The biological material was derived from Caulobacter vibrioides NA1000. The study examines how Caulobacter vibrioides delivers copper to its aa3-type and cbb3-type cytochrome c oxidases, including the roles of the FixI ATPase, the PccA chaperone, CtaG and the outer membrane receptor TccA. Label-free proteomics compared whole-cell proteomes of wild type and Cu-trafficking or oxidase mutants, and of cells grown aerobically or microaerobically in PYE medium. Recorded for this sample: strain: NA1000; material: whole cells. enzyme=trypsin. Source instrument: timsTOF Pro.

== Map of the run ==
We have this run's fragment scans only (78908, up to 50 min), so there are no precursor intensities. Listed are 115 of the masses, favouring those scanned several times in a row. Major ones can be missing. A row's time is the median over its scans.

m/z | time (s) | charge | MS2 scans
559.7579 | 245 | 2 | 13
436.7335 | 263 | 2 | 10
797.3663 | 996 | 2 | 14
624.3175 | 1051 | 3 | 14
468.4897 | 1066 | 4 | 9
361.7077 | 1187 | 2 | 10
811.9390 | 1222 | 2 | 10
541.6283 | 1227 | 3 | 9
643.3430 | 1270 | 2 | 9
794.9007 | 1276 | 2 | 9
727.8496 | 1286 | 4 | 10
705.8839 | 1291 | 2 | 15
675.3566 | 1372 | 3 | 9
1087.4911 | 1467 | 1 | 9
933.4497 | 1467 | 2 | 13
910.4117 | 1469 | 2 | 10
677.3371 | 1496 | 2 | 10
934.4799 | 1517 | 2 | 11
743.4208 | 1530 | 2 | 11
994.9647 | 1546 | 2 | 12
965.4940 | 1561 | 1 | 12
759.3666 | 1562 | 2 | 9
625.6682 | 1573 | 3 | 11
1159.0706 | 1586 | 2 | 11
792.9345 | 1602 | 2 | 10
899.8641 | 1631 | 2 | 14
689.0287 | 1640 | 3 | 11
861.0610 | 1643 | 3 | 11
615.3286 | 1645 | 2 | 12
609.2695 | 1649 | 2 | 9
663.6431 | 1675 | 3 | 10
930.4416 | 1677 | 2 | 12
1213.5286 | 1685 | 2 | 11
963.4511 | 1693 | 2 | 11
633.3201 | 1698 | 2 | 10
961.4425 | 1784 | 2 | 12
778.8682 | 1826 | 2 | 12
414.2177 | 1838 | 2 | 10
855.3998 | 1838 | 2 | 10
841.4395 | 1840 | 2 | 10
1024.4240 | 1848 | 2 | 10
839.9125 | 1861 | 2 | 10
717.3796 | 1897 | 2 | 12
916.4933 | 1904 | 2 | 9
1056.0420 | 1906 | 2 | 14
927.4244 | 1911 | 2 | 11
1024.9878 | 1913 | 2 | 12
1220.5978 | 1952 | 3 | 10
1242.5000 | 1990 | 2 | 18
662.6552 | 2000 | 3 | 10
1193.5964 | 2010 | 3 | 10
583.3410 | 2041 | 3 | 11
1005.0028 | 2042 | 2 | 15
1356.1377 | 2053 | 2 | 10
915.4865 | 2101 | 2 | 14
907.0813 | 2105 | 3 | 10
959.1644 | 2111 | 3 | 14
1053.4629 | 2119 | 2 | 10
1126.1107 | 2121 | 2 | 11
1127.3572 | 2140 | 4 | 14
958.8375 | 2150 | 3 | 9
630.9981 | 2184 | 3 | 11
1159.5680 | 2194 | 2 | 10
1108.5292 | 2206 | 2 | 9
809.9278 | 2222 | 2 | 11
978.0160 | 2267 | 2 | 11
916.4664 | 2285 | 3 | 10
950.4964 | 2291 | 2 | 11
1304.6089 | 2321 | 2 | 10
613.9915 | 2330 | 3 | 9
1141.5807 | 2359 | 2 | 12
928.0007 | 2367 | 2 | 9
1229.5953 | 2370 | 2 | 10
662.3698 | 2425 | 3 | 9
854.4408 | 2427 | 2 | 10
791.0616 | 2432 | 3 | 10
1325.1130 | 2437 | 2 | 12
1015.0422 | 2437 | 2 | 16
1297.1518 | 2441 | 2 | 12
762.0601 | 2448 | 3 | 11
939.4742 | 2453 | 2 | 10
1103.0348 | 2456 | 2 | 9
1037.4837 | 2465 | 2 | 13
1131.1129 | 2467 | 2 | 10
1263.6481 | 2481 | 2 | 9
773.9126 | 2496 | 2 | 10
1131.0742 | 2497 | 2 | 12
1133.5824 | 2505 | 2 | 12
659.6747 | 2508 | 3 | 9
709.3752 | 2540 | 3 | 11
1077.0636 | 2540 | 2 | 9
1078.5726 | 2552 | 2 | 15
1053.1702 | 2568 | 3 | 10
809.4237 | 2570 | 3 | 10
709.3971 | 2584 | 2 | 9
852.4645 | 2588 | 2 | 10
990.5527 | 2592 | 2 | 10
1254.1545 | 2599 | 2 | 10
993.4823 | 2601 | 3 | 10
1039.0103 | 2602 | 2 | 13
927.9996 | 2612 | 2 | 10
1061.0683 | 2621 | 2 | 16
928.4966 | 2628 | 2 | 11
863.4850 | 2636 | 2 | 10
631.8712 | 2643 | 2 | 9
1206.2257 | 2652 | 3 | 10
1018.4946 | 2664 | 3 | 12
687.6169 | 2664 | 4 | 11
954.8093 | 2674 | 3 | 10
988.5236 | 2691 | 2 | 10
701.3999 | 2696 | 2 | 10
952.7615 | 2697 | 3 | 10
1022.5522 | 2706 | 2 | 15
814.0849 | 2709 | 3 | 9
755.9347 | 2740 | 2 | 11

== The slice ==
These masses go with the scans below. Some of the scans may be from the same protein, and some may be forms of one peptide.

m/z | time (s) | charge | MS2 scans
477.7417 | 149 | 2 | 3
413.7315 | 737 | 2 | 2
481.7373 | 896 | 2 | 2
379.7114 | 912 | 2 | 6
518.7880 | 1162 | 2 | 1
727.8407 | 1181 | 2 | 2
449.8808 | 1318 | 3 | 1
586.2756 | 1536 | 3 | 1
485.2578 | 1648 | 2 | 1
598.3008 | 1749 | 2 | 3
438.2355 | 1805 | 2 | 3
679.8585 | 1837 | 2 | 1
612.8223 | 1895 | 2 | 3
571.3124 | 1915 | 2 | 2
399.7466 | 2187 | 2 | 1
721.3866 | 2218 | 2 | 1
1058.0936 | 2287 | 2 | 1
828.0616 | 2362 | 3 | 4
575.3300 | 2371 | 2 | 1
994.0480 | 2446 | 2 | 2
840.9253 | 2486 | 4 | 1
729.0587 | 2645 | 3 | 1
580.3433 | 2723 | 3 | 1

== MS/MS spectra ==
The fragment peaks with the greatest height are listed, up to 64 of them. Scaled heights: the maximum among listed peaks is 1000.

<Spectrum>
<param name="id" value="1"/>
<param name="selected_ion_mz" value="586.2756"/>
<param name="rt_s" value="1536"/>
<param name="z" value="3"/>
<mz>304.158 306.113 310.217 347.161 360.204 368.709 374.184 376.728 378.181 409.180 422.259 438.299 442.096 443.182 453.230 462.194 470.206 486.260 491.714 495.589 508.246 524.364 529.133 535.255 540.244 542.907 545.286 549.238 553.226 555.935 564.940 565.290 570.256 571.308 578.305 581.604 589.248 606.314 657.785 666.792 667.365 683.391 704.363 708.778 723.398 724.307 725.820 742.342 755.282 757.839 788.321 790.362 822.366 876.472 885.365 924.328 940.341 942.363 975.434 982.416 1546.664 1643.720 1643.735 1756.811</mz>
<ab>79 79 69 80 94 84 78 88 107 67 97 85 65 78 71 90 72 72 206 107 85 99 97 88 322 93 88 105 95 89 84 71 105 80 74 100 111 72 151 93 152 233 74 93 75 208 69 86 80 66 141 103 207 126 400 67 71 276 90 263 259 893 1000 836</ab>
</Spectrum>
Assigned peaks: 553.226: y4, 755.282: y6, 666.792: y12(2+), 724.307: y13(2+), 1546.664: y14, 1643.720: y15, 822.366: y15(2+), 310.217: b3, 545.286: b11(2+), 975.434: y9-64, 657.785: y12-18(2+), 790.362: y15-64(2+), 564.940: prec-64(3+), 1756.811: prec, 409.180: internal DGVH
Suggested sequence: LPVDGVHVGQSDM[Oxidation]AC[Carbamidomethyl]R
Match confidence: fairly confident, 90%
From: Thiamine-phosphate synthase (thiE, A0A0H3CD41)

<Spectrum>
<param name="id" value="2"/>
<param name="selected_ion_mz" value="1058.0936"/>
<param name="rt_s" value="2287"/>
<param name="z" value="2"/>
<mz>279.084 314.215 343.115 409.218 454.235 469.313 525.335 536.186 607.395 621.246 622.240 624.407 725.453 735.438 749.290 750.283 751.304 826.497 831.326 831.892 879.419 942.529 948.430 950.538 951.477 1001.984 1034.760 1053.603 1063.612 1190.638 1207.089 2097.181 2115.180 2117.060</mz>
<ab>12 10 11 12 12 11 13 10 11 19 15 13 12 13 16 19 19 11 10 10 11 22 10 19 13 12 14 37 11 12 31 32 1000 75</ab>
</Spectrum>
Assigned peaks: 409.218: y3, 1190.638: y11, 950.538: y18(2+), 525.335: b5, 624.407: b6, 1053.603: b10, 735.438: b7-18, 2115.180: prec
Suggested sequence: KSPIVVEATQPSAVLSVAYR
Match confidence: fairly confident, 90%
From: Putative outer membrane protein CC_0351 (CC_0351, Q9AB80)

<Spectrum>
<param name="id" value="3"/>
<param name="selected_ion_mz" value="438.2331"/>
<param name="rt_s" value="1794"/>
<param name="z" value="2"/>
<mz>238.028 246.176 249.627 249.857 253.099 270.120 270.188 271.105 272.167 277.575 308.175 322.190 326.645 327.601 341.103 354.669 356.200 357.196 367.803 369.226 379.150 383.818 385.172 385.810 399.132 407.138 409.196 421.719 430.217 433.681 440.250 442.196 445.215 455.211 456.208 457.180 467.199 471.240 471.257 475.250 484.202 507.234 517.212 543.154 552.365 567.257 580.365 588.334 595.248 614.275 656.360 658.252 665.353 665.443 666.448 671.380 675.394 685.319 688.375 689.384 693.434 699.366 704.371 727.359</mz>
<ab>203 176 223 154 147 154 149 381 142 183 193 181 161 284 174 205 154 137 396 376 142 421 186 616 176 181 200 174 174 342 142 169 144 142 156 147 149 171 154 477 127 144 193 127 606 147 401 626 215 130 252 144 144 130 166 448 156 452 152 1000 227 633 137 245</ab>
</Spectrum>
Assigned peaks: 246.176: y2, 475.250: y5, 588.334: y6, 689.384: y7, 671.380: y7-18, 270.120: b2-18
Suggested sequence: WTLGGDVK
Match confidence: confident, 99%
From: Polyisoprenylphosphate hexose-1-phosphotransferase pssZ (pssZ, A0A0H3CAQ7)

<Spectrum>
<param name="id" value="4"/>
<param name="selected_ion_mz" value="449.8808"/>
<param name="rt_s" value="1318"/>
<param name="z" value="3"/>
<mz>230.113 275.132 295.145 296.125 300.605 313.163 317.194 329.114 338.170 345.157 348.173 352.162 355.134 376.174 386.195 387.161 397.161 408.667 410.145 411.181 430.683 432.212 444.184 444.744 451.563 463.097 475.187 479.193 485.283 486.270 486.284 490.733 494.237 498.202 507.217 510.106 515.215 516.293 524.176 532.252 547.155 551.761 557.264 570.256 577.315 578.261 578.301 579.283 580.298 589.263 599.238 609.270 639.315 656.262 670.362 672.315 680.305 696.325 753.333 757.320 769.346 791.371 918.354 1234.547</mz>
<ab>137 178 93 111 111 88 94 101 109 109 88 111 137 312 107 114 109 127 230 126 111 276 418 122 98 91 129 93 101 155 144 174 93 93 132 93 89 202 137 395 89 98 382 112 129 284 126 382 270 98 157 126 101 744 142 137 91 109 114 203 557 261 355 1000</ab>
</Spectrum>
Assigned peaks: 317.194: y3, 432.212: y4, 579.283: y5, 791.371: y7, 589.263: y10(2+), 1234.547: y11, 557.264: b5, 769.346: b7, 609.270: y11-17(2+), 376.174: b7-18(2+), 507.217: b9-18(2+), 578.261: b11-18(2+), 387.161: internal DRD, 444.184: internal GDRD
Suggested sequence: LGDRDPDFDAAR
Match confidence: confident, 99%
From: Cell wall hydrolase family protein (CCNA_02965, A0A0H3CB37)

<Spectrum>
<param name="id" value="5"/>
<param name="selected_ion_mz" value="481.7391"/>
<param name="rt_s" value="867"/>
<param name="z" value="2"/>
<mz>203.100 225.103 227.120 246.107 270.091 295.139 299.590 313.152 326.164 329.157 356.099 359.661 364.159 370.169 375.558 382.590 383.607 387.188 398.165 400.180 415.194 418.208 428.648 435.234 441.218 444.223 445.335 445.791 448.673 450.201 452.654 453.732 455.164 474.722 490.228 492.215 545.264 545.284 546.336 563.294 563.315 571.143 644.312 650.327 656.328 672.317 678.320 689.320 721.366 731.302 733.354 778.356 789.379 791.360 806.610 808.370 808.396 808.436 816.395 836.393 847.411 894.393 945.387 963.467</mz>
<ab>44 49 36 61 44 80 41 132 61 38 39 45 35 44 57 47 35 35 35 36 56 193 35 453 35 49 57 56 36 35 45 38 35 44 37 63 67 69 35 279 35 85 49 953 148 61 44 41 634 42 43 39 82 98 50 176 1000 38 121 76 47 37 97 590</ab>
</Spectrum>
Assigned peaks: 435.234: y3, 563.294: y4, 650.327: y5, 721.366: y6, 808.396: y7, 313.152: b4, 400.180: b5, 418.208: y3-17, 545.284: y4-18, 791.360: y7-17, 444.223: y8-18(2+), 295.139: b4-18, 246.107: internal SAS
Suggested sequence: GPSASQPYR
Match confidence: confident, 99%
From: Uncharacterized protein (CCNA_01025, A0A0H3C5A8)

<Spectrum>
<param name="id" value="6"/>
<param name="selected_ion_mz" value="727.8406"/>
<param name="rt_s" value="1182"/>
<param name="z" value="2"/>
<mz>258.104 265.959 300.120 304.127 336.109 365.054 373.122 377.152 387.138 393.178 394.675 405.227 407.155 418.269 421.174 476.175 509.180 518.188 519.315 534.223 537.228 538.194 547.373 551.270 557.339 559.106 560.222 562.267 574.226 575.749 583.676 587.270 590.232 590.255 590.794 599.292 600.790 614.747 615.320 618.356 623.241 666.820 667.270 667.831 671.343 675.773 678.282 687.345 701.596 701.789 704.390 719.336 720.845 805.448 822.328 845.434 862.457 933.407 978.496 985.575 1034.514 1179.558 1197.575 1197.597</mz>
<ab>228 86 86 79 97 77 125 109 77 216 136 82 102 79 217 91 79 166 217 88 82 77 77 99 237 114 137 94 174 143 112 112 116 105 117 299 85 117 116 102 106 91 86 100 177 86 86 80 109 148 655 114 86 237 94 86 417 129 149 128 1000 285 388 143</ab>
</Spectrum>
Assigned peaks: 418.269: y4, 519.315: y5, 704.390: y7, 805.448: y8, 862.457: y9, 1034.514: y11, 1197.575: y12, 599.292: y12(2+), 258.104: b3, 421.174: b4, 822.328: b9, 845.434: y9-17, 1179.558: y12-18, 393.178: a4, 719.336: prec-17(2+), 407.155: internal AYGD
Suggested sequence: DAAYGDGTANTAVTK
Match confidence: confident, 99%
From: Alpha-N-acetylglucosaminidase (CCNA_00574, A0A0H3C518)

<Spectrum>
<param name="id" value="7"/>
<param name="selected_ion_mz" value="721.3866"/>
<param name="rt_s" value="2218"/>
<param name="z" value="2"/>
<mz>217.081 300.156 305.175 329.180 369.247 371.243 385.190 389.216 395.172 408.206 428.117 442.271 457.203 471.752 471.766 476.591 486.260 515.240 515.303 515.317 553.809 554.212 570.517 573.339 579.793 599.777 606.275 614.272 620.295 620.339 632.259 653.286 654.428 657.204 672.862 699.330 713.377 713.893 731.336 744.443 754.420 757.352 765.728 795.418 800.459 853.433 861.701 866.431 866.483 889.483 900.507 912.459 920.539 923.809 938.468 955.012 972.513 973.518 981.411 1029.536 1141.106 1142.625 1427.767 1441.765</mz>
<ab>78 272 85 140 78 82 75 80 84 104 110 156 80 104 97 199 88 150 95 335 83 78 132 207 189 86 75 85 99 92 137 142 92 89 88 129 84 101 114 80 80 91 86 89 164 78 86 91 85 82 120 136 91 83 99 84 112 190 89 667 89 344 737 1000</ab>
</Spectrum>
Assigned peaks: 389.216: y3, 573.339: y5, 800.459: y8, 972.513: y10, 1029.536: y11, 1142.625: y12, 300.156: b3, 699.330: b8, 1441.765: prec
Suggested sequence: IGELGGDGGLIAVDR
Match confidence: confident, 99%
From: Isoaspartyl peptidase (CCNA_00612, A0A0H3C7D4)

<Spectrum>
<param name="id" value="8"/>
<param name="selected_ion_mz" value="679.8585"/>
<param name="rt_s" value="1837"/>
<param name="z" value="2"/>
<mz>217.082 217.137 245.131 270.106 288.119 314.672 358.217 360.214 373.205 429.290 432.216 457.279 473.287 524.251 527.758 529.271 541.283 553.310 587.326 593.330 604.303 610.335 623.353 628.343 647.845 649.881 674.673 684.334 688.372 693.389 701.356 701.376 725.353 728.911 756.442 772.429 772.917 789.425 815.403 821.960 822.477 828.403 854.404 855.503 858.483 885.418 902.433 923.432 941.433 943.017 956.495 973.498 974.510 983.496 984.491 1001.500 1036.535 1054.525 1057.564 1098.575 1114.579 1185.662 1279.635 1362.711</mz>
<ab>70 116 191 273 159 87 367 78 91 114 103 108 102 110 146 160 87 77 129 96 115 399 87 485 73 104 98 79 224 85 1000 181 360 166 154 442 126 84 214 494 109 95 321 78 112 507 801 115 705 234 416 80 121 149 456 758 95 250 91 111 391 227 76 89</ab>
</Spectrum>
Assigned peaks: 432.216: y3, 604.303: y5, 701.356: y6, 815.403: y7, 902.433: y8, 1001.500: y9, 1114.579: y10, 245.131: b2, 358.217: b3, 457.279: b4, 684.334: y6-17, 885.418: y8-17, 983.496: y9-18, 984.491: y9-17, 217.137: a2, 429.290: a4
Suggested sequence: MLIVSNPTAEQR
Match confidence: confident, 99%
From: Polyisoprenylphosphate hexose-1-phosphotransferase pssZ (pssZ, A0A0H3CAQ7)
Likely co-fragmented peptide: GSDLRPAMGVLSEDGSYKR/3 at m/z 680.00, with 529.271: b5, 553.310: y4, 725.353: y6, 828.403: b8, 941.433: y8

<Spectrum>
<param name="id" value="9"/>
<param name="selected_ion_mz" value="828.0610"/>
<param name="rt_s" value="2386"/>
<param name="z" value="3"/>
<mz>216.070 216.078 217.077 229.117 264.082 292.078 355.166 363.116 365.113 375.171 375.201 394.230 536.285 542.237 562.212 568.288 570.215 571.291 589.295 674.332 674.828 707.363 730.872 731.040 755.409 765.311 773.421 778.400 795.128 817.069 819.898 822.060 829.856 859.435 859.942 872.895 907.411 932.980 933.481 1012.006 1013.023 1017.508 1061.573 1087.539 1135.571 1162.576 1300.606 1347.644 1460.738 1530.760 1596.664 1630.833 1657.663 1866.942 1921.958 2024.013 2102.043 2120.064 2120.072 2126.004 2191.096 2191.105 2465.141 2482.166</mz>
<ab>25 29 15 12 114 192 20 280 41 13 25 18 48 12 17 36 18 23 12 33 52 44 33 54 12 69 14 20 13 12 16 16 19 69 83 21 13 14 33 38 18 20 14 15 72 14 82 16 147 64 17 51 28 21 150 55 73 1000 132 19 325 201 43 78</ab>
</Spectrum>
Assigned peaks: 1135.571: y9, 568.288: y9(2+), 1347.644: y11, 674.332: y11(2+), 1460.738: y12, 730.872: y12(2+), 1630.833: y14, 859.435: y15(2+), 932.980: y16(2+), 1921.958: y17, 1012.006: y18(2+), 2120.064: y19, 707.363: y19(3+), 2191.096: y20, 731.040: y20(3+), 292.078: b2, 363.116: b3, 765.311: b7, 2102.043: y19-18, 1087.539: y20-17(2+), 264.082: a2, 822.060: prec-18(3+), 2482.166: prec, 562.212: internal PDGYE, 589.295: internal PTGFSV, 674.828: y11(2+)+i, 859.942: y15(2+)+i
Suggested sequence: C[Carbamidomethyl]MAPTGFSVAIPDGYEMQVRPR
Match confidence: fairly confident, 90%
From: Deoxyuridine 5'-triphosphate nucleotidohydrolase (dut, B8GVZ0)

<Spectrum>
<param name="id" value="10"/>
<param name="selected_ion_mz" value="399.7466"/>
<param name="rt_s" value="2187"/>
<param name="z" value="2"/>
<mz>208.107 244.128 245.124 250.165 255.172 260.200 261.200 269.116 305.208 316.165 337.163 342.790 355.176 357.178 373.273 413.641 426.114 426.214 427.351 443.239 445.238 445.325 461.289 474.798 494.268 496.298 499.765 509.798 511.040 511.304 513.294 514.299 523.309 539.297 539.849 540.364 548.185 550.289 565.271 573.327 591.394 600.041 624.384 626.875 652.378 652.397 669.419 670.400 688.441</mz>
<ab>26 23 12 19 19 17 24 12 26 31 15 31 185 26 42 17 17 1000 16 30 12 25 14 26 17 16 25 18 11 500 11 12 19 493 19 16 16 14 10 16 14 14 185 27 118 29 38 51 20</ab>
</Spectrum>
Assigned peaks: no ion series assigned
Suggested sequence: no peptide assigned

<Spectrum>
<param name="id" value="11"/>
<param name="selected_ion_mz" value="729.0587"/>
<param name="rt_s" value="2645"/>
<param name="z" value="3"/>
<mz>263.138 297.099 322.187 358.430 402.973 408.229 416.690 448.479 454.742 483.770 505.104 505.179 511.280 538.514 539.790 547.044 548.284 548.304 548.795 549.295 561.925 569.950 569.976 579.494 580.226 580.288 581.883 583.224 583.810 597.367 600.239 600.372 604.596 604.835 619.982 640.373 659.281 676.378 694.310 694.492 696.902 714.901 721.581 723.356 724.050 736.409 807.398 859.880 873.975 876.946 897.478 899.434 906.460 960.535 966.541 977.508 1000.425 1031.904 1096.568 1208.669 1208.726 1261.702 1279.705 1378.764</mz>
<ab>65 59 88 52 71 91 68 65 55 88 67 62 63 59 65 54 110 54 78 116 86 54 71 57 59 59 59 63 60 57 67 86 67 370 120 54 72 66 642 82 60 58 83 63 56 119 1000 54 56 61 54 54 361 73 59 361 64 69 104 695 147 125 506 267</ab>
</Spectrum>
Assigned peaks: 322.187: y2, 694.310: y6, 807.398: y7, 906.460: y8, 977.508: y9, 966.541: b9, 483.770: b9(2+), 548.284: b10(2+), 1208.669: b11, 604.835: b11(2+), 1279.705: b12, 1378.764: b13, 539.790: b10-17(2+), 1261.702: b12-18
Suggested sequence: EALRQPSLAELAVLDDAAFR
Match confidence: fairly confident, 90%
From: Epoxyqueuosine reductase (queG, A0A0H3CD15)

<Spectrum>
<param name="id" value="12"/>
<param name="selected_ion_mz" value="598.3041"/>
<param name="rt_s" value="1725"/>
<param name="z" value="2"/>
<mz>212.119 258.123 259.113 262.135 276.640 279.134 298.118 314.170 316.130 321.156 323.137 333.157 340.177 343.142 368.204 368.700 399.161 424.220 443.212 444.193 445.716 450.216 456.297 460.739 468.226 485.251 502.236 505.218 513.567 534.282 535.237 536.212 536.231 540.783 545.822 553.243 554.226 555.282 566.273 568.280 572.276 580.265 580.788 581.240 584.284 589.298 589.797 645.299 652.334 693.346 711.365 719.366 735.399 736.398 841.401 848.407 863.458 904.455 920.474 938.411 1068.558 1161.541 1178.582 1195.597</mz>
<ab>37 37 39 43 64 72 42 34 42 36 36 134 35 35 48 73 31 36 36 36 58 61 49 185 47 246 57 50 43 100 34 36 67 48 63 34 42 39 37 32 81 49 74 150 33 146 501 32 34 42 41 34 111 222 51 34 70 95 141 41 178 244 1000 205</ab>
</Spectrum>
Assigned peaks: 485.251: y3, 735.399: y5, 368.204: y5(2+), 863.458: y6, 920.474: y7, 460.739: y7(2+), 534.282: y8(2+), 333.157: b3, 711.365: b6, 321.156: y2-17, 468.226: y3-17, 258.123: b2-18, 259.113: b2-17, 316.130: b3-17, 443.212: b4-18, 444.193: b4-17, 580.265: b5-18, 581.240: b5-17, 693.346: b6-18, 841.401: b7-17, 502.236: b8-18(2+), 589.298: prec-18(2+), 589.797: prec-17(2+)
Suggested sequence: QFGQHIFYR
Match confidence: confident, 99%
From: Cell wall hydrolase family protein (CCNA_02965, A0A0H3CB37)

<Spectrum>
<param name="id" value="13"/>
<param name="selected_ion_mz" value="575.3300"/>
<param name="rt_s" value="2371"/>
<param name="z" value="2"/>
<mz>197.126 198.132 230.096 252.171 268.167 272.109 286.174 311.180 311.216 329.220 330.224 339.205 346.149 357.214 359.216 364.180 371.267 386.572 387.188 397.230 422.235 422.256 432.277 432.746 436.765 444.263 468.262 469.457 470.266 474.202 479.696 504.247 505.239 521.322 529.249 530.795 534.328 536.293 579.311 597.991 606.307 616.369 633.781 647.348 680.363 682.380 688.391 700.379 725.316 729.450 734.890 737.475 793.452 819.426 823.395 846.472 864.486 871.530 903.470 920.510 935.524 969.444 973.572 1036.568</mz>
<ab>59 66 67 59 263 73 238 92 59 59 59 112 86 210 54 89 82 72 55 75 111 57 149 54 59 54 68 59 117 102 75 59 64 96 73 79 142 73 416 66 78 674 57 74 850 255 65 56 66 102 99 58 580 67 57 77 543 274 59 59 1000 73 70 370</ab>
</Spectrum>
Assigned peaks: no ion series assigned
Suggested sequence: unknown

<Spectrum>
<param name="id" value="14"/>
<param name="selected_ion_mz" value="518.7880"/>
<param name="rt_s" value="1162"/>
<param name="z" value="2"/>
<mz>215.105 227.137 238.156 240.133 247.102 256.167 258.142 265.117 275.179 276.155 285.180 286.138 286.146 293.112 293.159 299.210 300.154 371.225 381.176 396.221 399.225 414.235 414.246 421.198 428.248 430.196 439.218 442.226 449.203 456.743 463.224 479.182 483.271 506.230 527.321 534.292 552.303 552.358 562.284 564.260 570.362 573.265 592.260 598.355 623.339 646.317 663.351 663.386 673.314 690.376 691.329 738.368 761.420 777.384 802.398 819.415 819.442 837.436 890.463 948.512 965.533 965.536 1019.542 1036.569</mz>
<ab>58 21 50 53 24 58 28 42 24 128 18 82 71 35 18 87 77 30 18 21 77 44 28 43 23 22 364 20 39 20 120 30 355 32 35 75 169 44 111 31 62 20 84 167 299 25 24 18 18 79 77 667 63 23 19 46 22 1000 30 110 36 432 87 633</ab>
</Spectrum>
Assigned peaks: 276.155: y2, 439.218: y3, 552.303: y4, 623.339: y5, 738.368: y6, 837.436: y7, 965.533: y8, 483.271: y8(2+), 299.210: b3, 414.235: b4, 598.355: b6, 761.420: b7, 890.463: b8, 258.142: y2-18, 534.292: y4-18, 948.512: y8-17, 396.221: b4-18, 570.362: a6, 1036.569: prec, 265.117: internal YE-28, 286.138: internal VDA, 293.112: internal YE, 300.154: internal DAL, 399.225: internal VDAL
Suggested sequence: AKVDALYEK
Match confidence: confident, 99%
From: Glyoxalase family protein (CCNA_01038, A0A0H3C765)

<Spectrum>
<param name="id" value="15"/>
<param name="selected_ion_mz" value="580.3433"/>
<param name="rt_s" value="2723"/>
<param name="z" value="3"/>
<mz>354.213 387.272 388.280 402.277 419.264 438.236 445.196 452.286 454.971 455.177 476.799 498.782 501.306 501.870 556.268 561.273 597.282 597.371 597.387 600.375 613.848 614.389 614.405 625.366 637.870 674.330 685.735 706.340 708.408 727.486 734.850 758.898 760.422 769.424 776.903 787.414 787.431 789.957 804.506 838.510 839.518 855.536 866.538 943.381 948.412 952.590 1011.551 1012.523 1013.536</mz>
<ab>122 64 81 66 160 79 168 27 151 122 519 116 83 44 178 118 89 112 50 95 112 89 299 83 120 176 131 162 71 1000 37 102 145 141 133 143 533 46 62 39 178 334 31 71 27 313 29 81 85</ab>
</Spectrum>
Assigned peaks: 387.272: y3, 501.306: y4, 614.405: y5, 727.486: y6, 855.536: y7, 952.590: y8, 476.799: y8(2+), 674.330: b6, 787.414: b7, 1012.523: b9, 597.371: y5-17, 838.510: y7-17, 452.286: internal LPQL
Suggested sequence: KTSIDELPQLLNVLR
Match confidence: leaning, 80%
Next best: KTSIDELPQLLNVIR [doubtful, 20%]
These differ only by I and L, which have the same mass.
From: Polyisoprenylphosphate hexose-1-phosphotransferase pssZ (pssZ, A0A0H3CAQ7)

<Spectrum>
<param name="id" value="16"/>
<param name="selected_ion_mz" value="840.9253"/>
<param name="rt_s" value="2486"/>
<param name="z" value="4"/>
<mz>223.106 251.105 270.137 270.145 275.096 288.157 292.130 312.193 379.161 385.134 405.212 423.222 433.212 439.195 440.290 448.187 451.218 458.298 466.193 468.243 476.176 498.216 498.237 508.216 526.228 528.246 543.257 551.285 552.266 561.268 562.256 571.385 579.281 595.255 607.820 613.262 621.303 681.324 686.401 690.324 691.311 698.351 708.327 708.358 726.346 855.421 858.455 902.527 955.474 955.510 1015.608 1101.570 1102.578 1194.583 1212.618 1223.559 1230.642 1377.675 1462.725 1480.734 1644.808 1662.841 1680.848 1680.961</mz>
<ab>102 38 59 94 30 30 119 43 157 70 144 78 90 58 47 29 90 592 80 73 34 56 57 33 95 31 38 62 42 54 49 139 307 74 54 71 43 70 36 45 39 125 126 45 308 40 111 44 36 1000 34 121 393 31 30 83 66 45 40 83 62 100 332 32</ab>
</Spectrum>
Assigned peaks: no ion series assigned
Suggested sequence: no peptide assigned

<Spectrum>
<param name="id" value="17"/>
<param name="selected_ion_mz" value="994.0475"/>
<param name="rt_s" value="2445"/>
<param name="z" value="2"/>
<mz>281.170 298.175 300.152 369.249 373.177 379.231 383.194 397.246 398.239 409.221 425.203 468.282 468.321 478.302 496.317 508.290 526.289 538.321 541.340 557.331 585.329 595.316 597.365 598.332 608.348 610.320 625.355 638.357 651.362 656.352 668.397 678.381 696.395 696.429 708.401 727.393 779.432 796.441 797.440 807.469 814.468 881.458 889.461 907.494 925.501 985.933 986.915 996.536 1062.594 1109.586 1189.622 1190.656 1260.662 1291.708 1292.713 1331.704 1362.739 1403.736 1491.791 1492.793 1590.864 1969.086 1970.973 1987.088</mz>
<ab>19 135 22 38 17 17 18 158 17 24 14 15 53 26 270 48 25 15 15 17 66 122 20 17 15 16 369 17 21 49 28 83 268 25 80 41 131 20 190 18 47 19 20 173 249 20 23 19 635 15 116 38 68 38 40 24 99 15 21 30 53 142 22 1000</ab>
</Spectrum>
Relative to scan 2, the neutral mass is about 128.09 Da lighter. Recurring here: scan 2's y3 and y11. Moved by the same mass: that scan's b5 to 397.246 (b4 here), b6 to 496.317 (b5 here), b10 to 925.501 (b9 here).
Assigned peaks: 409.221: y3, 508.290: y4, 595.316: y5, 708.401: y6, 807.469: y7, 1062.594: y10, 1190.656: y11, 1291.708: y12, 1362.739: y13, 1491.791: y14, 1590.864: y15, 298.175: b3, 397.246: b4, 496.317: b5, 625.355: b6, 696.395: b7, 797.440: b8, 925.501: b9, 1109.586: b11, 379.231: b4-18, 478.302: b5-18, 678.381: b7-18, 779.432: b8-18, 907.494: b9-18, 369.249: a4, 468.321: a5, 597.365: a6, 668.397: a7, 1987.088: prec, 468.282: internal PSAVL, 538.321: internal PIVVE, 1292.713: y12+i, 1492.793: y14+i
Suggested sequence: SPIVVEATQPSAVLSVAYR
Match confidence: confident, 99%
From: Putative outer membrane protein CC_0351 (CC_0351, Q9AB80)

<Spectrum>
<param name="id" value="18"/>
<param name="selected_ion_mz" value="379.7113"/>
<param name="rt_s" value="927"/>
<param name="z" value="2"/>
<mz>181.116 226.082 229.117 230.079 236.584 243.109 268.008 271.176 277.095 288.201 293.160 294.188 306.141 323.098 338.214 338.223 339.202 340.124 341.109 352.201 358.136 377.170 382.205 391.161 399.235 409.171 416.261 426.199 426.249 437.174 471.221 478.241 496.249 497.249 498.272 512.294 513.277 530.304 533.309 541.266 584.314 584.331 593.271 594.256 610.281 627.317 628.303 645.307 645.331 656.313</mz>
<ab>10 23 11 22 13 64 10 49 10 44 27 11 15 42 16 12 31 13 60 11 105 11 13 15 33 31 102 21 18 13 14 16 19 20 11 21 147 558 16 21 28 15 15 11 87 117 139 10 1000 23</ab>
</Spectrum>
Assigned peaks: 288.201: y2, 416.261: y4, 530.304: y6, 645.331: y7, 229.117: b2, 471.221: b6, 271.176: y2-17, 399.235: y4-17, 513.277: y6-17, 627.317: y7-18, 628.303: y7-17, 230.079: internal DGG, 243.109: internal GGAG
Suggested sequence: LDGGAGLR
Match confidence: fairly confident, 90%
From: Putative outer membrane protein CC_0351 (CC_0351, Q9AB80)

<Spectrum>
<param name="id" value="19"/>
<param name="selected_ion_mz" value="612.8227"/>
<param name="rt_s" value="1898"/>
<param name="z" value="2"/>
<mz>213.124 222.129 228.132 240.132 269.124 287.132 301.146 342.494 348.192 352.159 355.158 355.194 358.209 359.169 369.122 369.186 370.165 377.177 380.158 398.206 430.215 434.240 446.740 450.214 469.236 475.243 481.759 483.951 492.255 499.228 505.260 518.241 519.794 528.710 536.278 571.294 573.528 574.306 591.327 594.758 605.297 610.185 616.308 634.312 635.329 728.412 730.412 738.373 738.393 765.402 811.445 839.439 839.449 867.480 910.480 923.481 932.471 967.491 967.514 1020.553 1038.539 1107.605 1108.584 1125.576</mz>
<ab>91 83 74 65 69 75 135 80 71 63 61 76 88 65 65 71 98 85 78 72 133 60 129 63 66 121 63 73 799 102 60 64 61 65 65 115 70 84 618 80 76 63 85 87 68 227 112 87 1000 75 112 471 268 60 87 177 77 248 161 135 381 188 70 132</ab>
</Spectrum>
Assigned peaks: 492.255: y4, 591.327: y5, 738.393: y6, 839.439: y7, 910.480: y8, 967.491: y9, 1038.539: y10, 1125.576: y11, 634.312: b7, 574.306: y5-17, 446.740: y8-18(2+), 475.243: y9-18(2+), 240.132: b3-18, 469.236: b6-18, 616.308: b7-18, 287.132: internal SAGA, 348.192: internal TFV
Suggested sequence: VSAGATFVPGYR
Match confidence: confident, 99%
From: Putative outer membrane protein CC_0351 (CC_0351, Q9AB80)

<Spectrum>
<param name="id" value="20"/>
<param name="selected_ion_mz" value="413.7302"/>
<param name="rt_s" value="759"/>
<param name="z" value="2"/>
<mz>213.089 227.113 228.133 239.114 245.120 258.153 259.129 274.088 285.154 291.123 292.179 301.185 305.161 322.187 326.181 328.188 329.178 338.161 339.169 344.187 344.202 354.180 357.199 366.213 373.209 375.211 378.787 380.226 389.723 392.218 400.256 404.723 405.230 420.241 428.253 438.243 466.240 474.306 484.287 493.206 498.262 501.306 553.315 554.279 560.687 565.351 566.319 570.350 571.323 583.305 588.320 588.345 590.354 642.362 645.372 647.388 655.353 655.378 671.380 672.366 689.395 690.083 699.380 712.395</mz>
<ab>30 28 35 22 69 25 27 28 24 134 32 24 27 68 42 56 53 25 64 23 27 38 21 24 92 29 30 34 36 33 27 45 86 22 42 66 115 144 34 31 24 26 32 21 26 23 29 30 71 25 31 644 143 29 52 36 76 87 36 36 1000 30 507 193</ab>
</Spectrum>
Assigned peaks: 474.306: y4, 588.345: y5, 689.395: y6, 239.114: b2, 466.240: b4, 245.120: y2-17, 344.187: y3-17, 571.323: y5-17, 671.380: y6-18, 672.366: y6-17, 438.243: a4, 404.723: prec-18(2+), 228.133: internal NL, 428.253: internal TNLV
Suggested sequence: HTNLVSR
Match confidence: confident, 99%
From: Epoxyqueuosine reductase (queG, A0A0H3CD15)
Likely co-fragmented peptide: IGPGKPKE/2 at m/z 413.25, with 373.209: y3, 501.306: y4, 655.378: y6, 712.395: y7

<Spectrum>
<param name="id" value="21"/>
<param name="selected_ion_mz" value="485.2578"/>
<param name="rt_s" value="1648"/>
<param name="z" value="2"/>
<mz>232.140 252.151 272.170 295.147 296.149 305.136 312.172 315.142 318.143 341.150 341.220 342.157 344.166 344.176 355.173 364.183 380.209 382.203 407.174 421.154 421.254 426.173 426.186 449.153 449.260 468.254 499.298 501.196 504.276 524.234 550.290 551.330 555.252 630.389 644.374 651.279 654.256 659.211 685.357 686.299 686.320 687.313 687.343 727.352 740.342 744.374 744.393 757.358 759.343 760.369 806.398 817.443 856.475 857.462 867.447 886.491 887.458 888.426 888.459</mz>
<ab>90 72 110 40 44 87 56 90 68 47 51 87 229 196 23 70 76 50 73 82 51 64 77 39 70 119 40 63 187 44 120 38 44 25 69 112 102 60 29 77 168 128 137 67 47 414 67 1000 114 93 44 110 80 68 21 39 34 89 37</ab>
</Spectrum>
Assigned peaks: 312.172: y2, 686.320: y5, 757.358: y6, 341.220: b4, 295.147: y2-17, 426.186: y3-17, 740.342: y6-17
Suggested sequence: VLAGWMHR
Match confidence: confident, 98%
From: Epoxyqueuosine reductase (queG, A0A0H3CD15)

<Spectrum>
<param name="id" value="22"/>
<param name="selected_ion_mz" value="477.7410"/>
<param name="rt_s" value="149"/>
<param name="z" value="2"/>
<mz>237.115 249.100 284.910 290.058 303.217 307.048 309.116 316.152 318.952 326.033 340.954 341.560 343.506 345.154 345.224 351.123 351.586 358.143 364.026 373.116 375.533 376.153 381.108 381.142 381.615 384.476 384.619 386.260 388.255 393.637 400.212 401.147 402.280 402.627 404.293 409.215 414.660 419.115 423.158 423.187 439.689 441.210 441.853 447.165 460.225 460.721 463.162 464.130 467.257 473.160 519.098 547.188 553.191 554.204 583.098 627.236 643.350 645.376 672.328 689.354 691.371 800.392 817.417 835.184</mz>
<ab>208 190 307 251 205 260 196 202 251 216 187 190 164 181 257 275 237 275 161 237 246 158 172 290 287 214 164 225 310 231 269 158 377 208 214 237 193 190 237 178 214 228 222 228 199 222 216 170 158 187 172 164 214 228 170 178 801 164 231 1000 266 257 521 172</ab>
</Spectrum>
Assigned peaks: no ion series assigned
Suggested sequence: unidentified

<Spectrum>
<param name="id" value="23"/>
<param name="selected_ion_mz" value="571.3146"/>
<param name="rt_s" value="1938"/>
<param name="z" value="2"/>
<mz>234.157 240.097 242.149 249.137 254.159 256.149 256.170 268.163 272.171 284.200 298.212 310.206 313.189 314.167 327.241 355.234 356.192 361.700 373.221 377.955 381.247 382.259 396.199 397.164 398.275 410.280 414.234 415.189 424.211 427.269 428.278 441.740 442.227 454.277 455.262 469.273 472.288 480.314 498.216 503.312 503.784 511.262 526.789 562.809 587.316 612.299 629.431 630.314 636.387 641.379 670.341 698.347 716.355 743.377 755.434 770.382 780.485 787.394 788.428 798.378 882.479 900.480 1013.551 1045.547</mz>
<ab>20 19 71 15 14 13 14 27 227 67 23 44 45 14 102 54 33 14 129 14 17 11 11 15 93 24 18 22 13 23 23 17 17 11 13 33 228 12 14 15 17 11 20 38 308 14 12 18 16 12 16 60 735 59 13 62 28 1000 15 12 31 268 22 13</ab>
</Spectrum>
Assigned peaks: 272.171: y2, 373.221: y3, 472.288: y4, 587.316: y5, 716.355: y6, 787.394: y7, 900.480: y8, 1013.551: y9, 242.149: b3, 355.234: b4, 670.341: b7, 254.159: y2-18, 356.192: y3-17, 454.277: y4-18, 455.262: y4-17, 698.347: y6-18, 882.479: y8-18, 441.740: y8-18(2+), 442.227: y8-17(2+), 526.789: y10-18(2+), 327.241: a4, 298.212: internal LLA
Suggested sequence: AGLLAEDVTPR
Match confidence: confident, 99%
From: Nucleoside triphosphate pyrophosphatase (CC_0002, Q9AC58)

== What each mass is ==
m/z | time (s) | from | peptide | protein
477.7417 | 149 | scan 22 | unlabelled | -
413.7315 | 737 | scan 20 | HTNLVSR | queG
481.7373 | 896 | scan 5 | GPSASQPYR | Uncharacterized protein (A0A0H3C5A8)
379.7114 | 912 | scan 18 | LDGGAGLR | CC_0351
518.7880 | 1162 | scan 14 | AKVDALYEK | Glyoxalase family protein (A0A0H3C765)
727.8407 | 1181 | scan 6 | DAAYGDGTANTAVTK | Alpha-N-acetylglucosaminidase (A0A0H3C518)
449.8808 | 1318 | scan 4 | LGDRDPDFDAAR | Cell wall hydrolase family protein (A0A0H3CB37)
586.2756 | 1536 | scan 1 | LPVDGVHVGQSDM[Oxidation]AC[Carbamidomethyl]R | thiE
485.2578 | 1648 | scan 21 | VLAGWMHR | queG
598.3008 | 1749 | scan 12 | QFGQHIFYR | Cell wall hydrolase family protein (A0A0H3CB37)
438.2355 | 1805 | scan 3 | WTLGGDVK | pssZ
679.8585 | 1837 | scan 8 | MLIVSNPTAEQR | pssZ
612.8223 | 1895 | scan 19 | VSAGATFVPGYR | CC_0351
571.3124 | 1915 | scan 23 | AGLLAEDVTPR | CC_0002
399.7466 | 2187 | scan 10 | unlabelled | -
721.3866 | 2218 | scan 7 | IGELGGDGGLIAVDR | Isoaspartyl peptidase (A0A0H3C7D4)
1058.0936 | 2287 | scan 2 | KSPIVVEATQPSAVLSVAYR | CC_0351
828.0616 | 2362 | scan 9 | C[Carbamidomethyl]MAPTGFSVAIPDGYEMQVRPR | dut
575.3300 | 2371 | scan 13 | unlabelled | -
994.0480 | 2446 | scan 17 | SPIVVEATQPSAVLSVAYR | CC_0351
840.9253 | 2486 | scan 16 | unlabelled | -
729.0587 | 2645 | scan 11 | EALRQPSLAELAVLDDAAFR | queG
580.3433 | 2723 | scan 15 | KTSIDELPQLLNVLR (I or L uncertain) | pssZ

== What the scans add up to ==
- Scans 2, 17, 18 and 19: 4 peptides of Putative outer membrane protein CC_0351 (CC_0351, Q9AB80). These scans cover residues 87-98, 109-116 and 234-253 of its 254 residues.
- Scans 3, 8 and 15: 3 peptides of Polyisoprenylphosphate hexose-1-phosphotransferase pssZ (pssZ, A0A0H3CAQ7). These scans cover residues 1-12, 111-125 and 194-201 of its 217 residues.
- Scans 4 and 12: 2 peptides of Cell wall hydrolase family protein (CCNA_02965, A0A0H3CB37). These scans cover residues 98-109 and 256-264 of its 413 residues.
- Scans 11, 20 and 21: 3 peptides of Epoxyqueuosine reductase (queG, A0A0H3CD15). These scans cover residues 127-134, 166-172 and 277-296 of its 376 residues.